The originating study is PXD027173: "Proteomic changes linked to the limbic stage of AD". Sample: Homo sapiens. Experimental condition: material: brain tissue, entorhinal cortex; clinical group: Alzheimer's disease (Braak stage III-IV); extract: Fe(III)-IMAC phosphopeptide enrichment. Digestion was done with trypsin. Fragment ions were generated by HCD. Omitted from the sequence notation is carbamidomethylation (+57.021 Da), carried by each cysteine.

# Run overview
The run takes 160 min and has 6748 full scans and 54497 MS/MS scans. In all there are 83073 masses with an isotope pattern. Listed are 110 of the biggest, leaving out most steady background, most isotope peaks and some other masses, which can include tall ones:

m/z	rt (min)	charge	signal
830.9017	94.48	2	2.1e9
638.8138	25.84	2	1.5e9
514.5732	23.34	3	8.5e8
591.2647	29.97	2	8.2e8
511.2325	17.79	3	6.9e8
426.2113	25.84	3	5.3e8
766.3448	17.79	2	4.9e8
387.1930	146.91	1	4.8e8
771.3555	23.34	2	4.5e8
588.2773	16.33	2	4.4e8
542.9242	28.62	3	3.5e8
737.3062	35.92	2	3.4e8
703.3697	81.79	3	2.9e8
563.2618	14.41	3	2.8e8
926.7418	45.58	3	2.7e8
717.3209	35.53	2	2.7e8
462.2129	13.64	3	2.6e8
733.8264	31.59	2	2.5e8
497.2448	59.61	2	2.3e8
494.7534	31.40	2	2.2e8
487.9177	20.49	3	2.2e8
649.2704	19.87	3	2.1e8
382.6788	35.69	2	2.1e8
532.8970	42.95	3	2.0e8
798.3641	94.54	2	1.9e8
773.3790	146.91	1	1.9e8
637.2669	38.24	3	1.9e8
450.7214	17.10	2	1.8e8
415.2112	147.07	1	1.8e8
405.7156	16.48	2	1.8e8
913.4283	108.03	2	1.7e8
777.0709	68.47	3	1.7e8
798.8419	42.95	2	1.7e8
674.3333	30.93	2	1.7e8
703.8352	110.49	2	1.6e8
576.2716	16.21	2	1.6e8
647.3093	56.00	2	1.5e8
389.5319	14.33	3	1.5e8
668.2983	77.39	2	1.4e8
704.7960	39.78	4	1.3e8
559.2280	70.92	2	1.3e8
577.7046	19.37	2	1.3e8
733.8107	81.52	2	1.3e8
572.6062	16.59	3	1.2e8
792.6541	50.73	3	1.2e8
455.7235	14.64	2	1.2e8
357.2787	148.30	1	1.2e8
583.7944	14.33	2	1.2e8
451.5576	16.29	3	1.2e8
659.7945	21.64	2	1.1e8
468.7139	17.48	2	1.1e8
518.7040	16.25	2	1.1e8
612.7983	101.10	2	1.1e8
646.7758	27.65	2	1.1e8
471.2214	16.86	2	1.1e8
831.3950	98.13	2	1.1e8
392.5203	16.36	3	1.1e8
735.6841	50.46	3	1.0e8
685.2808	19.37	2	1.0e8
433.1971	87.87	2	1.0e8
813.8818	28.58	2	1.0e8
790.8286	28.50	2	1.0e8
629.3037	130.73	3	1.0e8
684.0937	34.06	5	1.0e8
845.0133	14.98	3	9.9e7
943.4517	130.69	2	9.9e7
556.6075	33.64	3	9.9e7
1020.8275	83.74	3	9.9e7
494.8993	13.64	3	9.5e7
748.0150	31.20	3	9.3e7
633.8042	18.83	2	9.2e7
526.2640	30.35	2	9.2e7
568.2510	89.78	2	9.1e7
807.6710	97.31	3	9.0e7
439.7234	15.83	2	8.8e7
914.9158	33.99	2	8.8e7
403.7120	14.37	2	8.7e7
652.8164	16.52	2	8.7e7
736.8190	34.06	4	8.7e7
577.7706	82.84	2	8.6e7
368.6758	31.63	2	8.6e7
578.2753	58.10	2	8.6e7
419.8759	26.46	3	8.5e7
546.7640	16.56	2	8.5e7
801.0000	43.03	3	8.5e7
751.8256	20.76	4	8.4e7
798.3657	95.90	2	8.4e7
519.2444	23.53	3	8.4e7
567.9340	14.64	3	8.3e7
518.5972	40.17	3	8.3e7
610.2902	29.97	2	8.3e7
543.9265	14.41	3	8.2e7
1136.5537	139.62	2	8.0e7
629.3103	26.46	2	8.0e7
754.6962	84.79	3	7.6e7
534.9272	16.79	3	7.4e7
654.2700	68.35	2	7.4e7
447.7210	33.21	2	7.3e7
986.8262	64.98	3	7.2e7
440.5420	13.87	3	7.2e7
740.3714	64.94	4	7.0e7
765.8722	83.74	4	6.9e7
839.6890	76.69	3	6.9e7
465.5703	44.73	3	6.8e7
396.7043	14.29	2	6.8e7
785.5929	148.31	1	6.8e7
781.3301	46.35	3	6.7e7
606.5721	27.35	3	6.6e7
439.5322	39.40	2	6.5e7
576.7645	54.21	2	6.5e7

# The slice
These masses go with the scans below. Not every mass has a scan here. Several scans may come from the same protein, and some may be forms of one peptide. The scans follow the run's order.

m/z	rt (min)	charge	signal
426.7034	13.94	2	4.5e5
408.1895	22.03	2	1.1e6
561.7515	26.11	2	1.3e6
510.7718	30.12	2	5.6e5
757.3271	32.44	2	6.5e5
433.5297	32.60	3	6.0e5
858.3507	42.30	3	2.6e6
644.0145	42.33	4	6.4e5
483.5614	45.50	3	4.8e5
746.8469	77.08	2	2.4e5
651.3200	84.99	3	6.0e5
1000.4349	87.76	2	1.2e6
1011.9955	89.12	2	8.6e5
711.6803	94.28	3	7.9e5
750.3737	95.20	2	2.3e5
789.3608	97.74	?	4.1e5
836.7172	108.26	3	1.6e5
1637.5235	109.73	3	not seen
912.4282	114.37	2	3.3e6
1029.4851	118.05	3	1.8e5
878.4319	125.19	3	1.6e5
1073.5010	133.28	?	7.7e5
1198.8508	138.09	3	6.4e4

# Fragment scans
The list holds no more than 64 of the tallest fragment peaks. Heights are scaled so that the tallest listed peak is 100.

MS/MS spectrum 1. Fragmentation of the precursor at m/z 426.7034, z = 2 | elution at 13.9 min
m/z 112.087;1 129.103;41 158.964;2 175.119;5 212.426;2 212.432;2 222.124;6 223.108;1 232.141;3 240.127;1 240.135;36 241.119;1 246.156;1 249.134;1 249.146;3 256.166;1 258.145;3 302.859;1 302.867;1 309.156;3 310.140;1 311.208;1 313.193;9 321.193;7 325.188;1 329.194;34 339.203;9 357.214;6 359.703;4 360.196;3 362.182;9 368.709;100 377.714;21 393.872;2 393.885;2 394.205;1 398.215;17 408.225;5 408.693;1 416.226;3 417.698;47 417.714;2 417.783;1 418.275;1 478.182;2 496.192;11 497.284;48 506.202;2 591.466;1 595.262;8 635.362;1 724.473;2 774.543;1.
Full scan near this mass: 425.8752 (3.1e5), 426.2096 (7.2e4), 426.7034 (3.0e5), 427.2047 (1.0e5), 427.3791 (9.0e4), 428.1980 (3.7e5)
Peak identities: 175.119 y1; 232.141 y2; 329.194 y3; 496.192 y4; 595.262 y5; 362.182 y6++; 258.145 b2; 357.214 b3; 398.215 y4-H3PO4; 478.182 y4-H2O; 497.284 y5-H3PO4; 249.146 y5-H3PO4++; 313.193 y6-H3PO4++; 240.135 b2-H2O; 241.119 b2-NH3; 339.203 b3-H2O; 506.202 b4-H2O; 377.714 parent-H3PO4++; 417.698 parent-H2O++; 112.087 immonium R-NH3
Leading candidate: EKVS(+79.97)PGR
How sure: 99%

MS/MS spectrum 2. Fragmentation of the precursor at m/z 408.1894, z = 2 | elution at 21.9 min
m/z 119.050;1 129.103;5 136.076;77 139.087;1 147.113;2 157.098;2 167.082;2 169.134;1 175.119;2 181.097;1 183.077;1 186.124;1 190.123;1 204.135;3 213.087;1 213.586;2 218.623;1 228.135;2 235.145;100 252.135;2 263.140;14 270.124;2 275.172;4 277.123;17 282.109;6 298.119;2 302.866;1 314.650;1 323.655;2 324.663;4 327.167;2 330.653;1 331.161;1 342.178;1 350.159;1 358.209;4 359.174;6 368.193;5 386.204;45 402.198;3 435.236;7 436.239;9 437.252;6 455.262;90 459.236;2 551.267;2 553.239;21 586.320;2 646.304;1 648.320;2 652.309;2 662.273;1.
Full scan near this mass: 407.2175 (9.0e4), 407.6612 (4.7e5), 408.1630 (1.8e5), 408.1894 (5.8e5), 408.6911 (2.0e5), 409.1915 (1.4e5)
Peak identities: 147.113 y1; 204.135 y2; 275.172 y3; 553.239 y5; 277.123 y5++; 652.309 y6; 263.140 b2; 129.103 y1-H2O; 186.124 y2-H2O; 358.209 y4-H3PO4; 455.262 y5-H3PO4; 228.135 y5-H3PO4++; 342.178 b3-H2O; 235.145 a2; 136.076 immonium Y
Leading candidate: YVPT(+79.97)AGK
How sure: 99%

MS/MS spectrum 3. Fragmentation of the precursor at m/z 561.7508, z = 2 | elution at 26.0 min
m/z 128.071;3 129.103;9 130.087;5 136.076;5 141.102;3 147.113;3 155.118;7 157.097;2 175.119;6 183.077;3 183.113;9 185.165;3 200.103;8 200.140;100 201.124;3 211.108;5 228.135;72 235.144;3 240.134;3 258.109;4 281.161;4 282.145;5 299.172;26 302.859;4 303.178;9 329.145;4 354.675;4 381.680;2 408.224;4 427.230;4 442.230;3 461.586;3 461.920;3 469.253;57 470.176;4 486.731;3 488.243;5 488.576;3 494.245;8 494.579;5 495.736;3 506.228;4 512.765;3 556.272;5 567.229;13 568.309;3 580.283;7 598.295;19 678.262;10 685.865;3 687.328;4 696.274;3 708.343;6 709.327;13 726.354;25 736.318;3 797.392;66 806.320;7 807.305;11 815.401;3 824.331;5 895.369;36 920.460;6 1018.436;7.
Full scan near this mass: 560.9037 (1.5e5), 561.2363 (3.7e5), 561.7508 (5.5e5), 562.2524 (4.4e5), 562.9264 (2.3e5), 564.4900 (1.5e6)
Peak identities: 175.119 y1; 303.178 y2; 470.176 y3; 567.229 y4; 696.274 y5; 824.331 y6; 895.369 y7; 228.135 b2; 299.172 b3; 427.230 b4; 556.272 b5; 469.253 y4-H3PO4; 598.295 y5-H3PO4; 678.262 y5-H2O; 726.354 y6-H3PO4; 806.320 y6-H2O; 807.305 y6-NH3; 797.392 y7-H3PO4; 211.108 b2-NH3; 281.161 b3-H2O; 282.145 b3-NH3; 200.140 a2; 512.765 parent-H3PO4++; 200.103 internal AQ; 258.109 internal QE; 329.145 internal AQE; 442.230 internal LAQE
Leading candidate: NLAQEPS(+79.97)QR
How sure: 99%

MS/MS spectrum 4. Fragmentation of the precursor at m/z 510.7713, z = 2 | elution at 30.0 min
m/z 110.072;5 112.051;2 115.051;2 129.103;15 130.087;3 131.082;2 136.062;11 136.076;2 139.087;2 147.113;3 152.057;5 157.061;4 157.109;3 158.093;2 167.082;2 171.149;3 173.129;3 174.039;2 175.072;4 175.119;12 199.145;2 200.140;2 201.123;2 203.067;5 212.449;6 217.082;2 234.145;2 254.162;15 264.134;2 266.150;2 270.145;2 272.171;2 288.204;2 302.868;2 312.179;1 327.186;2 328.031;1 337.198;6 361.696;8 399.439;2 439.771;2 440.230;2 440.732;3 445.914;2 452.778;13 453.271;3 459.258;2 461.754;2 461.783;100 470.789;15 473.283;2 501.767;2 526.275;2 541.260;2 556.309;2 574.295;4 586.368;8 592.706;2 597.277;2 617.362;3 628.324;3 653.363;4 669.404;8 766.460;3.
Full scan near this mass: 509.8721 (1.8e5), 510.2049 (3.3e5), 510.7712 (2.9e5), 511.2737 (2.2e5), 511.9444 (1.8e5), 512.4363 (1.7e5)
Peak identities: 175.119 y1; 473.283 y4; 586.368 y5; 254.162 b2; 157.109 y1-H2O; 158.093 y1-NH3; 669.404 y6-H3PO4; 766.460 y7-H3PO4; 337.198 b3-H3PO4; 461.783 parent-H3PO4++; 501.767 parent-H2O++
Leading candidate: RPT(+79.97)LQAVR
How sure: 80%

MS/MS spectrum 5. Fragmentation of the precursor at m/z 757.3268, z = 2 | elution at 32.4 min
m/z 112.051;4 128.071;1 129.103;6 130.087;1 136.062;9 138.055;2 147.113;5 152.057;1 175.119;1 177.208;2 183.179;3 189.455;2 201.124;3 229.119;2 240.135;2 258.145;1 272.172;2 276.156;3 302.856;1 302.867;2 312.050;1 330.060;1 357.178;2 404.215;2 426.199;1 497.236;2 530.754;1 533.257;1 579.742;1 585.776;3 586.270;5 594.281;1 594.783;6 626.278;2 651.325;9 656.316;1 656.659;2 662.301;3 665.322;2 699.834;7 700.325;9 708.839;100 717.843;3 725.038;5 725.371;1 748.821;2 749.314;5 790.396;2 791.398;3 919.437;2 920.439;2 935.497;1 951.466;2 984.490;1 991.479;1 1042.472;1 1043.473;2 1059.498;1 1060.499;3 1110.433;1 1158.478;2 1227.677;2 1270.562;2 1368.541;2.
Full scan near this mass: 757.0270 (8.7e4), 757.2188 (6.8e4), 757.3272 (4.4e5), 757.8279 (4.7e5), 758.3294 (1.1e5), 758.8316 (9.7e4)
Peak identities: 147.113 y1; 276.156 y2; 404.215 y3; 533.257 y4; 662.301 y5; 790.396 y6; 919.437 y7; 229.119 b2; 357.178 b3; 1110.433 b9; 129.103 y1-H2O; 130.087 y1-NH3; 258.145 y2-H2O; 1059.498 y9-H3PO4; 594.281 y10-H3PO4++; 426.199 b4-H3PO4; 497.236 b5-H3PO4; 626.278 b6-H3PO4; 201.124 a2; 920.439 y7 isotope
Leading candidate: DLQS(+79.97)AEKEEQEK
How sure: 90%

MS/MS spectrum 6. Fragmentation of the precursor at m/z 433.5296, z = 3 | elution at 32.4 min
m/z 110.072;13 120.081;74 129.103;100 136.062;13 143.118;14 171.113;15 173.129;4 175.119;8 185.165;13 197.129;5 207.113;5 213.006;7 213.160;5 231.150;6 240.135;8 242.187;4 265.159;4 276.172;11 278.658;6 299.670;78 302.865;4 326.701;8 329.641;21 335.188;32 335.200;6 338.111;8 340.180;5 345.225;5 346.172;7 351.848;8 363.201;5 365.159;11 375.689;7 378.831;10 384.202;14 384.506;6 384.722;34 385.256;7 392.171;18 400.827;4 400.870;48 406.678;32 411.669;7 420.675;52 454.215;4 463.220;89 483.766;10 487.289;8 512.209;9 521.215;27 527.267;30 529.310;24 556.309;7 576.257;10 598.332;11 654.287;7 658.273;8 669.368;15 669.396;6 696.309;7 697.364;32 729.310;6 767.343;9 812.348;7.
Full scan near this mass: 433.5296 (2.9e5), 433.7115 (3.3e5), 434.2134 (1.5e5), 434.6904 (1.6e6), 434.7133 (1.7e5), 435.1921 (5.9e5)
Peak identities: 175.119 y1; 392.171 y3; 521.215 y4; 658.273 y5; 329.641 y5++; 729.310 y6; 365.159 y6++; 512.209 y8++; 576.257 y9++; 384.506 y9+++; 276.172 b2; 812.348 y7-H3PO4; 406.678 y7-H3PO4++; 463.220 y8-H3PO4++; 527.267 y9-H3PO4++; 400.870 parent-H3PO4+++; 110.072 immonium H; 120.081 immonium F
Leading candidate: FKLT(+79.97)AHEGCR
How sure: 99%

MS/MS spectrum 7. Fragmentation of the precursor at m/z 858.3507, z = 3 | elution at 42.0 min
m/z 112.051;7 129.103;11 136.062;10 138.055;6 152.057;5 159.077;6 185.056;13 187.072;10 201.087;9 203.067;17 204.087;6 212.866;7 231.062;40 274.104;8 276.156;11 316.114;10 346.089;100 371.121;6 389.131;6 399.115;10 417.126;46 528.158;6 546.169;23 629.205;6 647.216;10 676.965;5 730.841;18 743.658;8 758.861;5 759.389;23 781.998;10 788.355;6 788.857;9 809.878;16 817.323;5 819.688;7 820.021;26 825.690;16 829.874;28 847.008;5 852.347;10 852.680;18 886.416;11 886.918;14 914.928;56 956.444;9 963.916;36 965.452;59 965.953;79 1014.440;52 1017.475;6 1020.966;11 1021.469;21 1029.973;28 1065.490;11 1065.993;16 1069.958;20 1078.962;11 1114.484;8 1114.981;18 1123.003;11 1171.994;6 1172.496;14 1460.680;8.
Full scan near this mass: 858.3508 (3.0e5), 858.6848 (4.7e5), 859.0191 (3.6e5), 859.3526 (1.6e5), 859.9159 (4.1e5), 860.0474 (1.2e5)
Peak identities: 276.156 y2; 759.389 y6; 1017.475 y8; 1460.680 y12; 730.841 y12++; 788.355 y13++; 963.916 y16++; 1014.440 y17++; 1078.962 y18++; 1114.484 y19++; 1171.994 y20++; 231.062 b2; 346.089 b3; 417.126 b4; 546.169 b5; 647.216 b6; 817.323 b8; 129.103 y1-H2O; 829.874 y14-H3PO4++; 886.416 y15-H3PO4++; 914.928 y16-H3PO4++; 965.452 y17-H3PO4++; 1029.973 y18-H3PO4++; 1069.958 y18-H2O++; 1065.490 y19-H3PO4++; 1123.003 y20-H3PO4++; 399.115 b4-H2O; 528.158 b5-H2O; 629.205 b6-H2O; 203.067 a2; 389.131 a4; 825.690 parent-H3PO4+++; 852.347 parent-H2O+++; 852.680 parent-NH3+++; 159.077 internal TG; 187.072 internal DA; 201.087 internal AE; 316.114 internal DAE; 788.857 y13++ isotope; 886.918 y15-H3PO4++ isotope; 965.953 y17-H3PO4++ isotope; 1065.993 y19-H3PO4++ isotope; 1114.981 y19++ isotope; 1172.496 y20++ isotope
Leading candidate: DDDAETGLT(+79.97)DGEEKEEPKEEEK
How sure: 99%

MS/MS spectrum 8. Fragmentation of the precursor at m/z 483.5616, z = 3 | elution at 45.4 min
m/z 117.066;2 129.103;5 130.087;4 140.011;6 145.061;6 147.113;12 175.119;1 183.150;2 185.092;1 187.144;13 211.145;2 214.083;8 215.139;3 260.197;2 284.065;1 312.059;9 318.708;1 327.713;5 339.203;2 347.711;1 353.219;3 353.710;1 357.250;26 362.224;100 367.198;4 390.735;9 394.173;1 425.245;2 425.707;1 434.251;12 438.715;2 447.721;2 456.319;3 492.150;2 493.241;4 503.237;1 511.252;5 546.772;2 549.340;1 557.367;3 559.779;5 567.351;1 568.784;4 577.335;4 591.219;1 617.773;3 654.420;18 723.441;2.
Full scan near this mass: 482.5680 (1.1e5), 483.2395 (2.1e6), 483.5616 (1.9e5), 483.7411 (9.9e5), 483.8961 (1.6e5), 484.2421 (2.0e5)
Peak identities: 175.119 y1; 617.773 y9++; 215.139 b2; 447.721 y7-H3PO4++; 568.784 y9-H3PO4++; 187.144 a2
Leading candidate: TILETS(+79.97)FHQHR
How sure: 20%
Alternative assignments: TILET(+79.97)SFHQHR 15%

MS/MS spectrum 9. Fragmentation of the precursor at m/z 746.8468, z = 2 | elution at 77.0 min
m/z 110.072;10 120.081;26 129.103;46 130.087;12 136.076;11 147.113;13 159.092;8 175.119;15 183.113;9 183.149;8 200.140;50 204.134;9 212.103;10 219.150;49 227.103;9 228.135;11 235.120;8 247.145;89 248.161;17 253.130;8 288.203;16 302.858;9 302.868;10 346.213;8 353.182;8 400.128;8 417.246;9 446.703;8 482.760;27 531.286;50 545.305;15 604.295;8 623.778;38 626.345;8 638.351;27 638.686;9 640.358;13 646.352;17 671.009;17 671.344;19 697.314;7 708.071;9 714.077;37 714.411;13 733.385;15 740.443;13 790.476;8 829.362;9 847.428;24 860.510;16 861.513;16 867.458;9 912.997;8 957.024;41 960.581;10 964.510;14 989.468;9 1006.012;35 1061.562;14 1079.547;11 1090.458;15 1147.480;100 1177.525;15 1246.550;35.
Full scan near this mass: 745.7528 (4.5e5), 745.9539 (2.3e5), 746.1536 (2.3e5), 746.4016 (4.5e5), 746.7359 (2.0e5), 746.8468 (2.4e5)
Peak identities: 175.119 y1; 288.203 y2; 417.246 y3; 545.305 y5; 646.352 y6; 733.385 y7; 847.428 y8; 1090.458 y9; 1147.480 y10; 1246.550 y11; 623.778 y11++; 697.314 y12++; 247.145 b2; 346.213 b3; 219.150 a2; 400.128 internal VGY(+79.97); 120.081 immonium F; 136.076 immonium Y
Leading candidate: VFVGY(+79.97)NSTGAELR
How sure: 99%

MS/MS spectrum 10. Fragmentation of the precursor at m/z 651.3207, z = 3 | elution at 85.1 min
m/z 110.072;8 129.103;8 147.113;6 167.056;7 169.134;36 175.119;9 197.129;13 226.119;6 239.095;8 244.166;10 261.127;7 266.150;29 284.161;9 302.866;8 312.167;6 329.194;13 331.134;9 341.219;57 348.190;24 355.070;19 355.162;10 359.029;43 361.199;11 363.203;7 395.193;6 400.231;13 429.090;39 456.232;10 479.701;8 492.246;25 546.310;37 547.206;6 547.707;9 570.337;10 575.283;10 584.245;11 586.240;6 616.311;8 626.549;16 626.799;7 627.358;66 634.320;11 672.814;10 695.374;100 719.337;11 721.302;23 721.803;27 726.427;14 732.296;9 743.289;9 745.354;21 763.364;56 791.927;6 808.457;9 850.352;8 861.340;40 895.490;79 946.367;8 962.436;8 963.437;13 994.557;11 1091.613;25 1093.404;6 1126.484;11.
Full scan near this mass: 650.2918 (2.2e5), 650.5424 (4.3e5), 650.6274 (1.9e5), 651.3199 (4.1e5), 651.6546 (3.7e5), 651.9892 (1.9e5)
Peak identities: 147.113 y1; 244.166 y2; 341.219 y3; 695.374 y6; 348.190 y6++; 808.457 y7; 895.490 y8; 994.557 y9; 1091.613 y10; 546.310 y10++; 791.927 y15++; 732.296 b7; 861.340 b8; 129.103 y1-H2O; 634.320 b7-H3PO4; 763.364 b8-H3PO4; 1126.484 b11-H2O; 169.134 internal PV-CO; 197.129 internal PV; 226.119 internal PQ; 266.150 internal PPA; 284.161 internal PVS; 355.162 internal PQE; 363.203 internal PPPA; 395.193 internal PPAE; 492.246 internal PPPAE
Leading candidate: S(+79.97)TTPPPAEPVSLPQEPPK
How sure: 60%
Alternative assignments: STT(+79.97)PPPAEPVSLPQEPPK 30%; ST(+79.97)TPPPAEPVSLPQEPPK 10%

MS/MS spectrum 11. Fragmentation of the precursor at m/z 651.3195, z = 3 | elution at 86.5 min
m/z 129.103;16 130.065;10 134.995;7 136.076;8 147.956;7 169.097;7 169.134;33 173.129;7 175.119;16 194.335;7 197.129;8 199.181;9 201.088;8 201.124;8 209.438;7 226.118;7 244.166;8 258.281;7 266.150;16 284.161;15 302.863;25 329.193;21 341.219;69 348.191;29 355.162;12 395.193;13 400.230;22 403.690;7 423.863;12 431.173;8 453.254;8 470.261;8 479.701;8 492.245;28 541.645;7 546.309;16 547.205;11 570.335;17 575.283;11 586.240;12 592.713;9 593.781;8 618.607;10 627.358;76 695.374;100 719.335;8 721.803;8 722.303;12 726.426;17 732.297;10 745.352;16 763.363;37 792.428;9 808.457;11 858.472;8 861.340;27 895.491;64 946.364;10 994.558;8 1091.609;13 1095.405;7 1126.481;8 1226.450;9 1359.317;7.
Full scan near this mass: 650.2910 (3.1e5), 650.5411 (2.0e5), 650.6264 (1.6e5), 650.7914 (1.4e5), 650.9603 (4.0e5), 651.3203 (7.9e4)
Peak identities: 244.166 y2; 341.219 y3; 470.261 y4; 695.374 y6; 348.191 y6++; 808.457 y7; 895.491 y8; 994.558 y9; 1091.609 y10; 546.309 y10++; 732.297 b7; 861.340 b8; 129.103 y1-H2O; 763.363 b8-H3PO4; 1126.481 b11-H2O; 266.150 internal PPA; 284.161 internal PVS; 355.162 internal PQE; 395.193 internal PPAE; 492.245 internal PPPAE
Leading candidate: S(+79.97)TTPPPAEPVSLPQEPPK
How sure: 45%
Alternative assignments: STT(+79.97)PPPAEPVSLPQEPPK 40%; ST(+79.97)TPPPAEPVSLPQEPPK 10%

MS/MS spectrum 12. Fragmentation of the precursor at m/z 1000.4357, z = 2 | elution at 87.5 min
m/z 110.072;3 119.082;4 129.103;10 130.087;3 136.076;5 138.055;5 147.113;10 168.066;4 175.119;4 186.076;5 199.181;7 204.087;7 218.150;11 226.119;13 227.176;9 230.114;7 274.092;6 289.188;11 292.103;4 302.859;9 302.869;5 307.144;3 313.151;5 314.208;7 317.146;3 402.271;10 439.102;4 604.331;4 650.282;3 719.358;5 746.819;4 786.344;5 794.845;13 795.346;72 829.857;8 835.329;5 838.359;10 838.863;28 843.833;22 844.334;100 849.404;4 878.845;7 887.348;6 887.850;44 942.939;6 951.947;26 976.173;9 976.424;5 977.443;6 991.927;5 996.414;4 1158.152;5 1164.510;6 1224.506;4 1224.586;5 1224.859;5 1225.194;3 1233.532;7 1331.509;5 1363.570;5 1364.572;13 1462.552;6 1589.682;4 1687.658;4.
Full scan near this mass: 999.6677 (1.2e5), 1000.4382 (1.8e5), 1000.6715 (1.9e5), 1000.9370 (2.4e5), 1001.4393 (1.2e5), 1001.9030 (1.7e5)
Peak identities: 147.113 y1; 218.150 y2; 289.188 y3; 402.271 y4; 604.331 y6; 719.358 y7; 977.443 y9; 843.833 y15++; 887.348 y16++; 227.176 b2; 314.208 b3; 129.103 y1-H2O; 130.087 y1-NH3; 1363.570 y13-H3PO4; 794.845 y15-H3PO4++; 838.359 y16-H3PO4++; 199.181 a2; 991.927 parent-NH3++; 313.151 internal SPQ
Leading candidate: LLSPQMS(+79.97)GEEEDSDLAAK
How sure: 99%

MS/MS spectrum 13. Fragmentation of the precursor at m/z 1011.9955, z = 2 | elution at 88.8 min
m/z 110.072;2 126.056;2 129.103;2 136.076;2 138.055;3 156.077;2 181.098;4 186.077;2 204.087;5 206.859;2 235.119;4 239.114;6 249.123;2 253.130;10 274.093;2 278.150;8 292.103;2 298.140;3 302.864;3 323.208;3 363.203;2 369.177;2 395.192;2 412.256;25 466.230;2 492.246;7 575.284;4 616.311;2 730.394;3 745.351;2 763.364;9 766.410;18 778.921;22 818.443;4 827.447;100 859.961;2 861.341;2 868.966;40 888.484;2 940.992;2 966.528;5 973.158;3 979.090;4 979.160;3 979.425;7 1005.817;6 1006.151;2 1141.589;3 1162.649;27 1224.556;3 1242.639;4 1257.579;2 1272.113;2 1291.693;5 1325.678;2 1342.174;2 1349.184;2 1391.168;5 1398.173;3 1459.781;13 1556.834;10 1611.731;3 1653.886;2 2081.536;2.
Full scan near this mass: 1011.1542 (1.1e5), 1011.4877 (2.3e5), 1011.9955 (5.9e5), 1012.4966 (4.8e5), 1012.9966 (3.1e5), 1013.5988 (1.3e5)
Peak identities: 412.256 y4; 766.410 y7; 966.528 y9; 1162.649 y11; 1291.693 y12; 1459.781 y14; 730.394 y14++; 1556.834 y15; 778.921 y15++; 1653.886 y16; 827.447 y16++; 861.341 b8; 1257.579 b12; 1611.731 b15; 818.443 y16-H2O++; 868.966 y17-H2O++; 369.177 b4-H3PO4; 466.230 b5-H3PO4; 763.364 b8-H3PO4; 298.140 internal PAE; 323.208 internal PPK; 363.203 internal PPPA; 395.192 internal PPAE; 492.246 internal PPPAE
Leading candidate: S(+79.97)TTPPPAEPVSLPQEPPKA
How sure: 60%
Alternative assignments: STT(+79.97)PPPAEPVSLPQEPPKA 25%

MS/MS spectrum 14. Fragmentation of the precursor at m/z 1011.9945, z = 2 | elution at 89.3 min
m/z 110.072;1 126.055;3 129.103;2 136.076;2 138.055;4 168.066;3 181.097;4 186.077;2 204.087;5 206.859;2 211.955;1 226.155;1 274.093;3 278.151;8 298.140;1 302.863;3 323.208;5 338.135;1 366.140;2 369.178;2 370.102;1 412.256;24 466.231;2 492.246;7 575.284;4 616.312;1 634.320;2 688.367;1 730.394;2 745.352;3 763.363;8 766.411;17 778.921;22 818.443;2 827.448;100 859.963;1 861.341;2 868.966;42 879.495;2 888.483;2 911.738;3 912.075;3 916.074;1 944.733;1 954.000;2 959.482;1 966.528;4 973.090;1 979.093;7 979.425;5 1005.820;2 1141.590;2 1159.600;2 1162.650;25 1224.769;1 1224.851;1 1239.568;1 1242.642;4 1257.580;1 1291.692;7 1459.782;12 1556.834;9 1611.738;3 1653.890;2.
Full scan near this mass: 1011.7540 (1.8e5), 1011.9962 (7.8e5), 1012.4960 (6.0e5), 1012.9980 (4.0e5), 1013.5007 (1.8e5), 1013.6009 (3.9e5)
Peak identities: 412.256 y4; 766.411 y7; 879.495 y8; 966.528 y9; 1162.650 y11; 1291.692 y12; 1459.782 y14; 730.394 y14++; 1556.834 y15; 778.921 y15++; 1653.890 y16; 827.448 y16++; 370.102 b3; 861.341 b8; 1257.580 b12; 1611.738 b15; 818.443 y16-H2O++; 868.966 y17-H2O++; 369.178 b4-H3PO4; 466.231 b5-H3PO4; 634.320 b7-H3PO4; 763.363 b8-H3PO4; 959.482 b10-H3PO4; 1159.600 b12-H3PO4; 1239.568 b12-H2O; 226.155 internal PK; 298.140 internal PAE; 323.208 internal PPK; 492.246 internal PPPAE
Leading candidate: S(+79.97)TTPPPAEPVSLPQEPPKA
How sure: 80%
Alternative assignments: STT(+79.97)PPPAEPVSLPQEPPKA 15%

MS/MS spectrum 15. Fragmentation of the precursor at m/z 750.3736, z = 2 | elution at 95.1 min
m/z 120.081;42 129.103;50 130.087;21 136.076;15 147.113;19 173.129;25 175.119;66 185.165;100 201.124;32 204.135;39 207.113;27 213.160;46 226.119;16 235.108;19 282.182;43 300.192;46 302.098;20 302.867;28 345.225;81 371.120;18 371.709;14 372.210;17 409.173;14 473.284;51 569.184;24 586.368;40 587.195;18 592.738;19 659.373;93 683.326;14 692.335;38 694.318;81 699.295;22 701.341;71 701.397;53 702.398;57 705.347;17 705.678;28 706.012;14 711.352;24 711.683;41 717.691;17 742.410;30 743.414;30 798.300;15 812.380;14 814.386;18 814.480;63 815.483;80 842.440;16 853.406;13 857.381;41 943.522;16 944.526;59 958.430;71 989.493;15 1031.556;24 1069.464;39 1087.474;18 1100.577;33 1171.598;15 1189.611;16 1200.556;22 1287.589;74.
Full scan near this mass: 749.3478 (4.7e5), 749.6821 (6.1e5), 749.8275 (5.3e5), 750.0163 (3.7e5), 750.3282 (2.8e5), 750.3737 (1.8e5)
Peak identities: 147.113 y1; 694.318 y6; 857.381 y7; 958.430 y8; 1087.474 y9; 1200.556 y10; 1287.589 y11; 213.160 b2; 300.192 b3; 129.103 y1-H2O; 130.087 y1-NH3; 989.493 y9-H3PO4; 1069.464 y9-H2O; 1189.611 y11-H3PO4; 282.182 b3-H2O; 185.165 a2; 136.076 immonium Y
Leading candidate: VLSLETYPVSS(+79.97)PK
How sure: 70%
Alternative assignments: VLSLETYPVS(+79.97)SPK 25%

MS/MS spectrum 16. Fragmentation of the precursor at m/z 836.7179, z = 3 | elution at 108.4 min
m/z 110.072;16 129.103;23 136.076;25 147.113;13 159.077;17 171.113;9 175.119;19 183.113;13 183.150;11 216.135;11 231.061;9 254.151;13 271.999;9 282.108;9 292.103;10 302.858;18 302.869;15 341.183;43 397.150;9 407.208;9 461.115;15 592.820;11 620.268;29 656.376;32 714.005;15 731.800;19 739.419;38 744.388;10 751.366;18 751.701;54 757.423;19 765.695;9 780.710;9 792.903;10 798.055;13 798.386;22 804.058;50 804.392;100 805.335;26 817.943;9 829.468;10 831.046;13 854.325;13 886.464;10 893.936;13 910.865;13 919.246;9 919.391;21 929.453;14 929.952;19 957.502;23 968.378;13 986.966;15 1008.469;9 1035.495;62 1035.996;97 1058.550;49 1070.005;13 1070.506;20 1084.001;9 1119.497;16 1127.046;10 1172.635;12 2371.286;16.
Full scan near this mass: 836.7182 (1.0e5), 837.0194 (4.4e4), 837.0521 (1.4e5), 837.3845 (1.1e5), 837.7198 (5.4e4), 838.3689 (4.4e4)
Peak identities: 656.376 y6; 757.423 y7; 886.464 y8; 957.502 y9; 1058.550 y10; 792.903 y14++; 893.936 y16++; 929.453 y17++; 986.966 y18++; 1035.495 y19++; 159.077 b2; 1070.005 y20-H3PO4++; 254.151 b3-H2O; 341.183 b4-H3PO4; 620.268 b12-H3PO4++; 804.058 parent-H3PO4+++; 831.046 parent-NH3+++; 110.072 immonium H; 804.392 parent-H3PO4+++ isotope; 929.952 y17++ isotope; 1035.996 y19++ isotope; 1070.506 y20-H3PO4++ isotope
Leading candidate: ASLS(+79.97)PDASDFEHITAETPSRPLS
How sure: 99%

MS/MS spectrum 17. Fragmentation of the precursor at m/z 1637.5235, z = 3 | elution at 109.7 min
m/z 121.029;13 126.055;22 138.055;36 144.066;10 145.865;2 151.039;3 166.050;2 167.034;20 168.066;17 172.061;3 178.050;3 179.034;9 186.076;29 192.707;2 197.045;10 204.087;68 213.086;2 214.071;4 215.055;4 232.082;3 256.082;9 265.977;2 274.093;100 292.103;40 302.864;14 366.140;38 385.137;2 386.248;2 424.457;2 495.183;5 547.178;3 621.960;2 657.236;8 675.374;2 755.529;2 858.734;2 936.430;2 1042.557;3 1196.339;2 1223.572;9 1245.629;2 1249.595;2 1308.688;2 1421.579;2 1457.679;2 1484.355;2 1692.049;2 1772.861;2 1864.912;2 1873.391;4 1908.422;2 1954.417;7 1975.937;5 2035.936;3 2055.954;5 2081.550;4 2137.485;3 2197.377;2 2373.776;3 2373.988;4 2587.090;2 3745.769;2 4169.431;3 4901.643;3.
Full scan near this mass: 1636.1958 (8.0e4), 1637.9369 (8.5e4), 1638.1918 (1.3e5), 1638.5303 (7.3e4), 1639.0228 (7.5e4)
Peak identities: -
Leading candidate: no peptide assigned

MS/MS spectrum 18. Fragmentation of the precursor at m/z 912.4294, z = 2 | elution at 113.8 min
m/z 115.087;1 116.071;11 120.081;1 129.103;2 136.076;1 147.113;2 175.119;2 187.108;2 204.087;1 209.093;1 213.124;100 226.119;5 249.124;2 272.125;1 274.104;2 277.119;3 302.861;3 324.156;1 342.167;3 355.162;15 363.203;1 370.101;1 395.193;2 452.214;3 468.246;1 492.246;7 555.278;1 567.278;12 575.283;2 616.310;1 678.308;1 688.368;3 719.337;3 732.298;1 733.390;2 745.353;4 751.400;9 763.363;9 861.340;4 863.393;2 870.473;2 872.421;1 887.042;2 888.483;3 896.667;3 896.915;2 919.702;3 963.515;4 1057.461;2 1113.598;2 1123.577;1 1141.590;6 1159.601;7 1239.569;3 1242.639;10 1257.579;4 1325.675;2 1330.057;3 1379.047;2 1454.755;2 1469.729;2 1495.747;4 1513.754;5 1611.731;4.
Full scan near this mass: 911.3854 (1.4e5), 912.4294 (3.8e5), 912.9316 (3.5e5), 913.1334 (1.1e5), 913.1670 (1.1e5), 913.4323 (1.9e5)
Peak identities: 116.071 y1; 213.124 y2; 342.167 y3; 567.278 y5; 963.515 y9; 1454.755 y14; 370.101 b3; 732.298 b7; 861.340 b8; 1057.461 b10; 1257.579 b12; 1611.731 b15; 324.156 y3-H2O; 452.214 y4-H2O; 1242.639 y12-H2O; 272.125 b3-H3PO4; 763.363 b8-H3PO4; 1159.601 b12-H3PO4; 1239.569 b12-H2O; 1513.754 b15-H3PO4; 187.108 internal VS; 226.119 internal PQ; 355.162 internal PQE; 363.203 internal PPPA; 395.193 internal PPAE; 468.246 internal LPQE; 492.246 internal PPPAE
Leading candidate: STT(+79.97)PPPAEPVSLPQEPP
How sure: 55%
Alternative assignments: S(+79.97)TTPPPAEPVSLPQEPP 25%; ST(+79.97)TPPPAEPVSLPQEPP 15%

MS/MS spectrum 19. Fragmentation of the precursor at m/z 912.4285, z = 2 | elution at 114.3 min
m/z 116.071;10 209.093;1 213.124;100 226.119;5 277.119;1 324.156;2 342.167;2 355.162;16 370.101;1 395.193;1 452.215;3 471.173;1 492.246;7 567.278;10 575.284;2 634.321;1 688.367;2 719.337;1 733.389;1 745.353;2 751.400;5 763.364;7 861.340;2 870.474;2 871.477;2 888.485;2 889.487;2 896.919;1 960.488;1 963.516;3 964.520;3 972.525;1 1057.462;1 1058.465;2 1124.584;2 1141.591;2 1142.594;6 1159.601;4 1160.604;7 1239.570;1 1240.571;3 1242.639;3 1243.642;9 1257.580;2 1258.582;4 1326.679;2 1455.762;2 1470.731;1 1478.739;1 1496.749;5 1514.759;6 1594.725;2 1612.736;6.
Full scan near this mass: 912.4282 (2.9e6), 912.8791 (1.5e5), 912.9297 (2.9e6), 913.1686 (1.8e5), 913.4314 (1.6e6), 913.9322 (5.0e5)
Peak identities: 116.071 y1; 213.124 y2; 342.167 y3; 567.278 y5; 963.516 y9; 370.101 b3; 861.340 b8; 1057.462 b10; 1257.580 b12; 324.156 y3-H2O; 452.215 y4-H2O; 1242.639 y12-H2O; 634.321 b7-H3PO4; 763.364 b8-H3PO4; 1159.601 b12-H3PO4; 1239.570 b12-H2O; 226.119 internal PQ; 355.162 internal PQE; 395.193 internal PPAE; 492.246 internal PPPAE; 964.520 y9 isotope
Leading candidate: STT(+79.97)PPPAEPVSLPQEPP
How sure: 70%
Alternative assignments: S(+79.97)TTPPPAEPVSLPQEPP 15%; ST(+79.97)TPPPAEPVSLPQEPP 15%

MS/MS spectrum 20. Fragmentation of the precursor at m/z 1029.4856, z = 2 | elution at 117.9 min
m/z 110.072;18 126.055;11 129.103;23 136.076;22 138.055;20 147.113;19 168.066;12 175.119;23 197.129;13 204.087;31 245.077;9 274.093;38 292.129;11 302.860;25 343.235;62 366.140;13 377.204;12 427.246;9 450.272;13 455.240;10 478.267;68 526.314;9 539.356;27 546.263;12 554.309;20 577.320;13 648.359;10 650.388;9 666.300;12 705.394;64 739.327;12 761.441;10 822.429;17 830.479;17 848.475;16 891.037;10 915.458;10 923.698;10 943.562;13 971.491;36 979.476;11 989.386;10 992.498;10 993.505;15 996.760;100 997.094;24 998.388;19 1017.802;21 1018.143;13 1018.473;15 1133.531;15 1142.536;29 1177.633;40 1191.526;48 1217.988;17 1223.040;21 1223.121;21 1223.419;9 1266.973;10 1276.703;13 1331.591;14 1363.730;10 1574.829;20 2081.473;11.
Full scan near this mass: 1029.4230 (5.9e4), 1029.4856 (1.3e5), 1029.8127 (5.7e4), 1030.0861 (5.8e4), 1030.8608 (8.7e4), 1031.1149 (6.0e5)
Peak identities: 147.113 y1; 377.204 y3; 577.320 y5; 648.359 y6; 761.441 y7; 848.475 y8; 1177.633 y11; 1276.703 y12; 1363.730 y13; 1574.829 y15; 129.103 y1-H2O; 822.429 y16-H3PO4++
Leading candidate: TAGSS(+79.97)PNSVSELSLASLTEK
How sure: 85%

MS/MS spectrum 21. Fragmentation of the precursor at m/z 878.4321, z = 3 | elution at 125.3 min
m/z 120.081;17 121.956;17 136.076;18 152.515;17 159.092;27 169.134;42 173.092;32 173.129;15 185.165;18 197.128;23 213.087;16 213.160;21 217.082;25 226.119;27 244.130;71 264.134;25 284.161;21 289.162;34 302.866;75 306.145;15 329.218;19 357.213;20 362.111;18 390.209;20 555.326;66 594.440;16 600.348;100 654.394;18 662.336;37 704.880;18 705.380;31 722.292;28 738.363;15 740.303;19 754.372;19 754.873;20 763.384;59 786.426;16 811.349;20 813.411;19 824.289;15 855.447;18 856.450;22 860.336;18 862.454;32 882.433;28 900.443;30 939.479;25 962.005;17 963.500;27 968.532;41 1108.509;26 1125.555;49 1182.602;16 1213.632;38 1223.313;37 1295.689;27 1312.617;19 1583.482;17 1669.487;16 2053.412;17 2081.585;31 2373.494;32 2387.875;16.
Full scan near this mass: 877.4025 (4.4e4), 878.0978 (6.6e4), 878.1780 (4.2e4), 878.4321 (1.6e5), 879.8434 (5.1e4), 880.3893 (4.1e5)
Peak identities: 289.162 y3; 390.209 y4; 600.348 y6; 786.426 y7; 754.372 y14++; 213.160 b2; 813.411 b8; 900.443 b9; 1125.555 b11; 855.447 y8-H3PO4; 968.532 y9-H3PO4; 1213.632 y12-H3PO4; 705.380 y14-H3PO4++; 882.433 b9-H2O; 185.165 a2; 284.161 internal PVS; 159.092 immonium W; 754.873 y14++ isotope; 856.450 y8-H3PO4 isotope
Leading candidate: IVSAGEQQSPQPVSSALS(+79.97)WPITGGR with an M+1 precursor
How sure: 90%

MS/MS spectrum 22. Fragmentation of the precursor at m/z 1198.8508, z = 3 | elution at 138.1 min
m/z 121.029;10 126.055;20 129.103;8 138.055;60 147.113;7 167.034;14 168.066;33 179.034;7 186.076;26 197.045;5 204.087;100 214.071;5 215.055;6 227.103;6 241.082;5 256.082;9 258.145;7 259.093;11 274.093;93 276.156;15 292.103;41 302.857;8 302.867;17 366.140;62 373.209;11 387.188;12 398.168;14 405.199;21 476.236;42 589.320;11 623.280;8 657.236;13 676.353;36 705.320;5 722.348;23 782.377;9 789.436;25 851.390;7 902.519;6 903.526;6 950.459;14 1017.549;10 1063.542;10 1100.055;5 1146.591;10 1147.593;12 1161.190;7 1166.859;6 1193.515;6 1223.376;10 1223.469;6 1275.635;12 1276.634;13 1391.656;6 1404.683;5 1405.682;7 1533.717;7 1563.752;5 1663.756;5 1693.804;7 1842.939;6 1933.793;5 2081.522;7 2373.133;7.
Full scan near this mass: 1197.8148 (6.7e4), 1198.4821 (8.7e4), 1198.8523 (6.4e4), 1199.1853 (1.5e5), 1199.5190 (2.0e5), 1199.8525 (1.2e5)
Peak identities: 147.113 y1; 276.156 y2; 405.199 y3; 476.236 y4; 589.320 y5; 676.353 y6; 789.436 y7; 902.519 y8; 1017.549 y9; 1146.591 y10; 1275.635 y11; 1404.683 y12; 1533.717 y13; 398.168 b4; 623.280 b6; 722.348 b7; 851.390 b8; 950.459 b9; 1063.542 b10; 129.103 y1-H2O; 258.145 y2-H2O; 387.188 y3-H2O; 705.320 b7-NH3; 903.526 y8 isotope; 1147.593 y10 isotope; 1276.634 y11 isotope; 1405.682 y12 isotope
Leading candidate: GPENPQVEVLS(+79.97)EEEGEEEEEEEDILSLAEEK
How sure: 99%

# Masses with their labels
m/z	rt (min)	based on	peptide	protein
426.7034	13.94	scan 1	EKVS(+79.97)PGR	HTT
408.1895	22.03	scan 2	YVPT(+79.97)AGK	SYT1 (or a close relative)
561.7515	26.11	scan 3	NLAQEPS(+79.97)QR	LLGL1
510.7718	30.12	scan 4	RPT(+79.97)LQAVR (uncertain)	ARHGAP12, if the peptide is right
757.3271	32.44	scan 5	DLQS(+79.97)AEKEEQEK	SYT1
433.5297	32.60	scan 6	FKLT(+79.97)AHEGCR	LLGL1
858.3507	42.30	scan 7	DDDAETGLT(+79.97)DGEEKEEPKEEEK	SYT1
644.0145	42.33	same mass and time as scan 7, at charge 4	DDDAETGLT(+79.97)DGEEKEEPKEEEK	SYT1
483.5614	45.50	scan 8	TILETS(+79.97)FHQHR (only a guess)	SPECC1, if the peptide is right
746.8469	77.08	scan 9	VFVGY(+79.97)NSTGAELR	SYT1
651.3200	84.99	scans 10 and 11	S(+79.97)TTPPPAEPVSLPQEPPK (site uncertain)	G3BP2
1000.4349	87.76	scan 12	LLSPQMS(+79.97)GEEEDSDLAAK	HTT
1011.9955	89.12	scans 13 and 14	S(+79.97)TTPPPAEPVSLPQEPPKA (site uncertain)	G3BP2
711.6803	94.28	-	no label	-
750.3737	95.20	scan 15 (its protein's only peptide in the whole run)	VLSLETYPVSS(+79.97)PK (site uncertain)	ATP13A3 (rests on one peptide)
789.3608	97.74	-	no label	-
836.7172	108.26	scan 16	ASLS(+79.97)PDASDFEHITAETPSRPLS	SPECC1
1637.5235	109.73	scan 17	no label	-
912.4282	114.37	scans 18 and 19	STT(+79.97)PPPAEPVSLPQEPP (site uncertain)	G3BP2
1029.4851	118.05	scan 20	TAGSS(+79.97)PNSVSELSLASLTEK	SPECC1
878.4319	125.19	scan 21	IVSAGEQQSPQPVSSALS(+79.97)WPITGGR with an M+1 precursor	LLGL1
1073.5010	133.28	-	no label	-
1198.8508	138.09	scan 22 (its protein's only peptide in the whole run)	GPENPQVEVLS(+79.97)EEEGEEEEEEEDILSLAEEK	USP34 (rests on one peptide)

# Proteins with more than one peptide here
- Scans 1 and 12: 2 peptides of Huntingtin (HTT, P42858). These scans cover residues 1868-1885 and 2931-2937 of its 3142 residues.
- Scans 2, 5, 7 and 9: 4 peptides of Synaptotagmin-1 (SYT1, P21579). These scans cover residues 121-142, 262-273, 283-289 and 377-389 of its 422 residues. 1 of the peptides could also come from a close relative.
- Scans 3, 6 and 21: 3 peptides of Lethal(2) giant larvae protein homolog 1 (LLGL1, Q15334). These scans cover residues 412-445 and 847-856 of its 1064 residues.
- Scans 10, 11, 13, 14, 18 and 19: 3 peptides of Ras GTPase-activating protein-binding protein 2 (G3BP2, Q9UN86). These scans cover residues 225-243 of its 482 residues.
- Scans 16 and 20: 2 peptides of Cytospin-B (SPECC1, Q5M775). These scans cover residues 322-344 and 357-376 of its 1068 residues. Scan 8 may belong here too.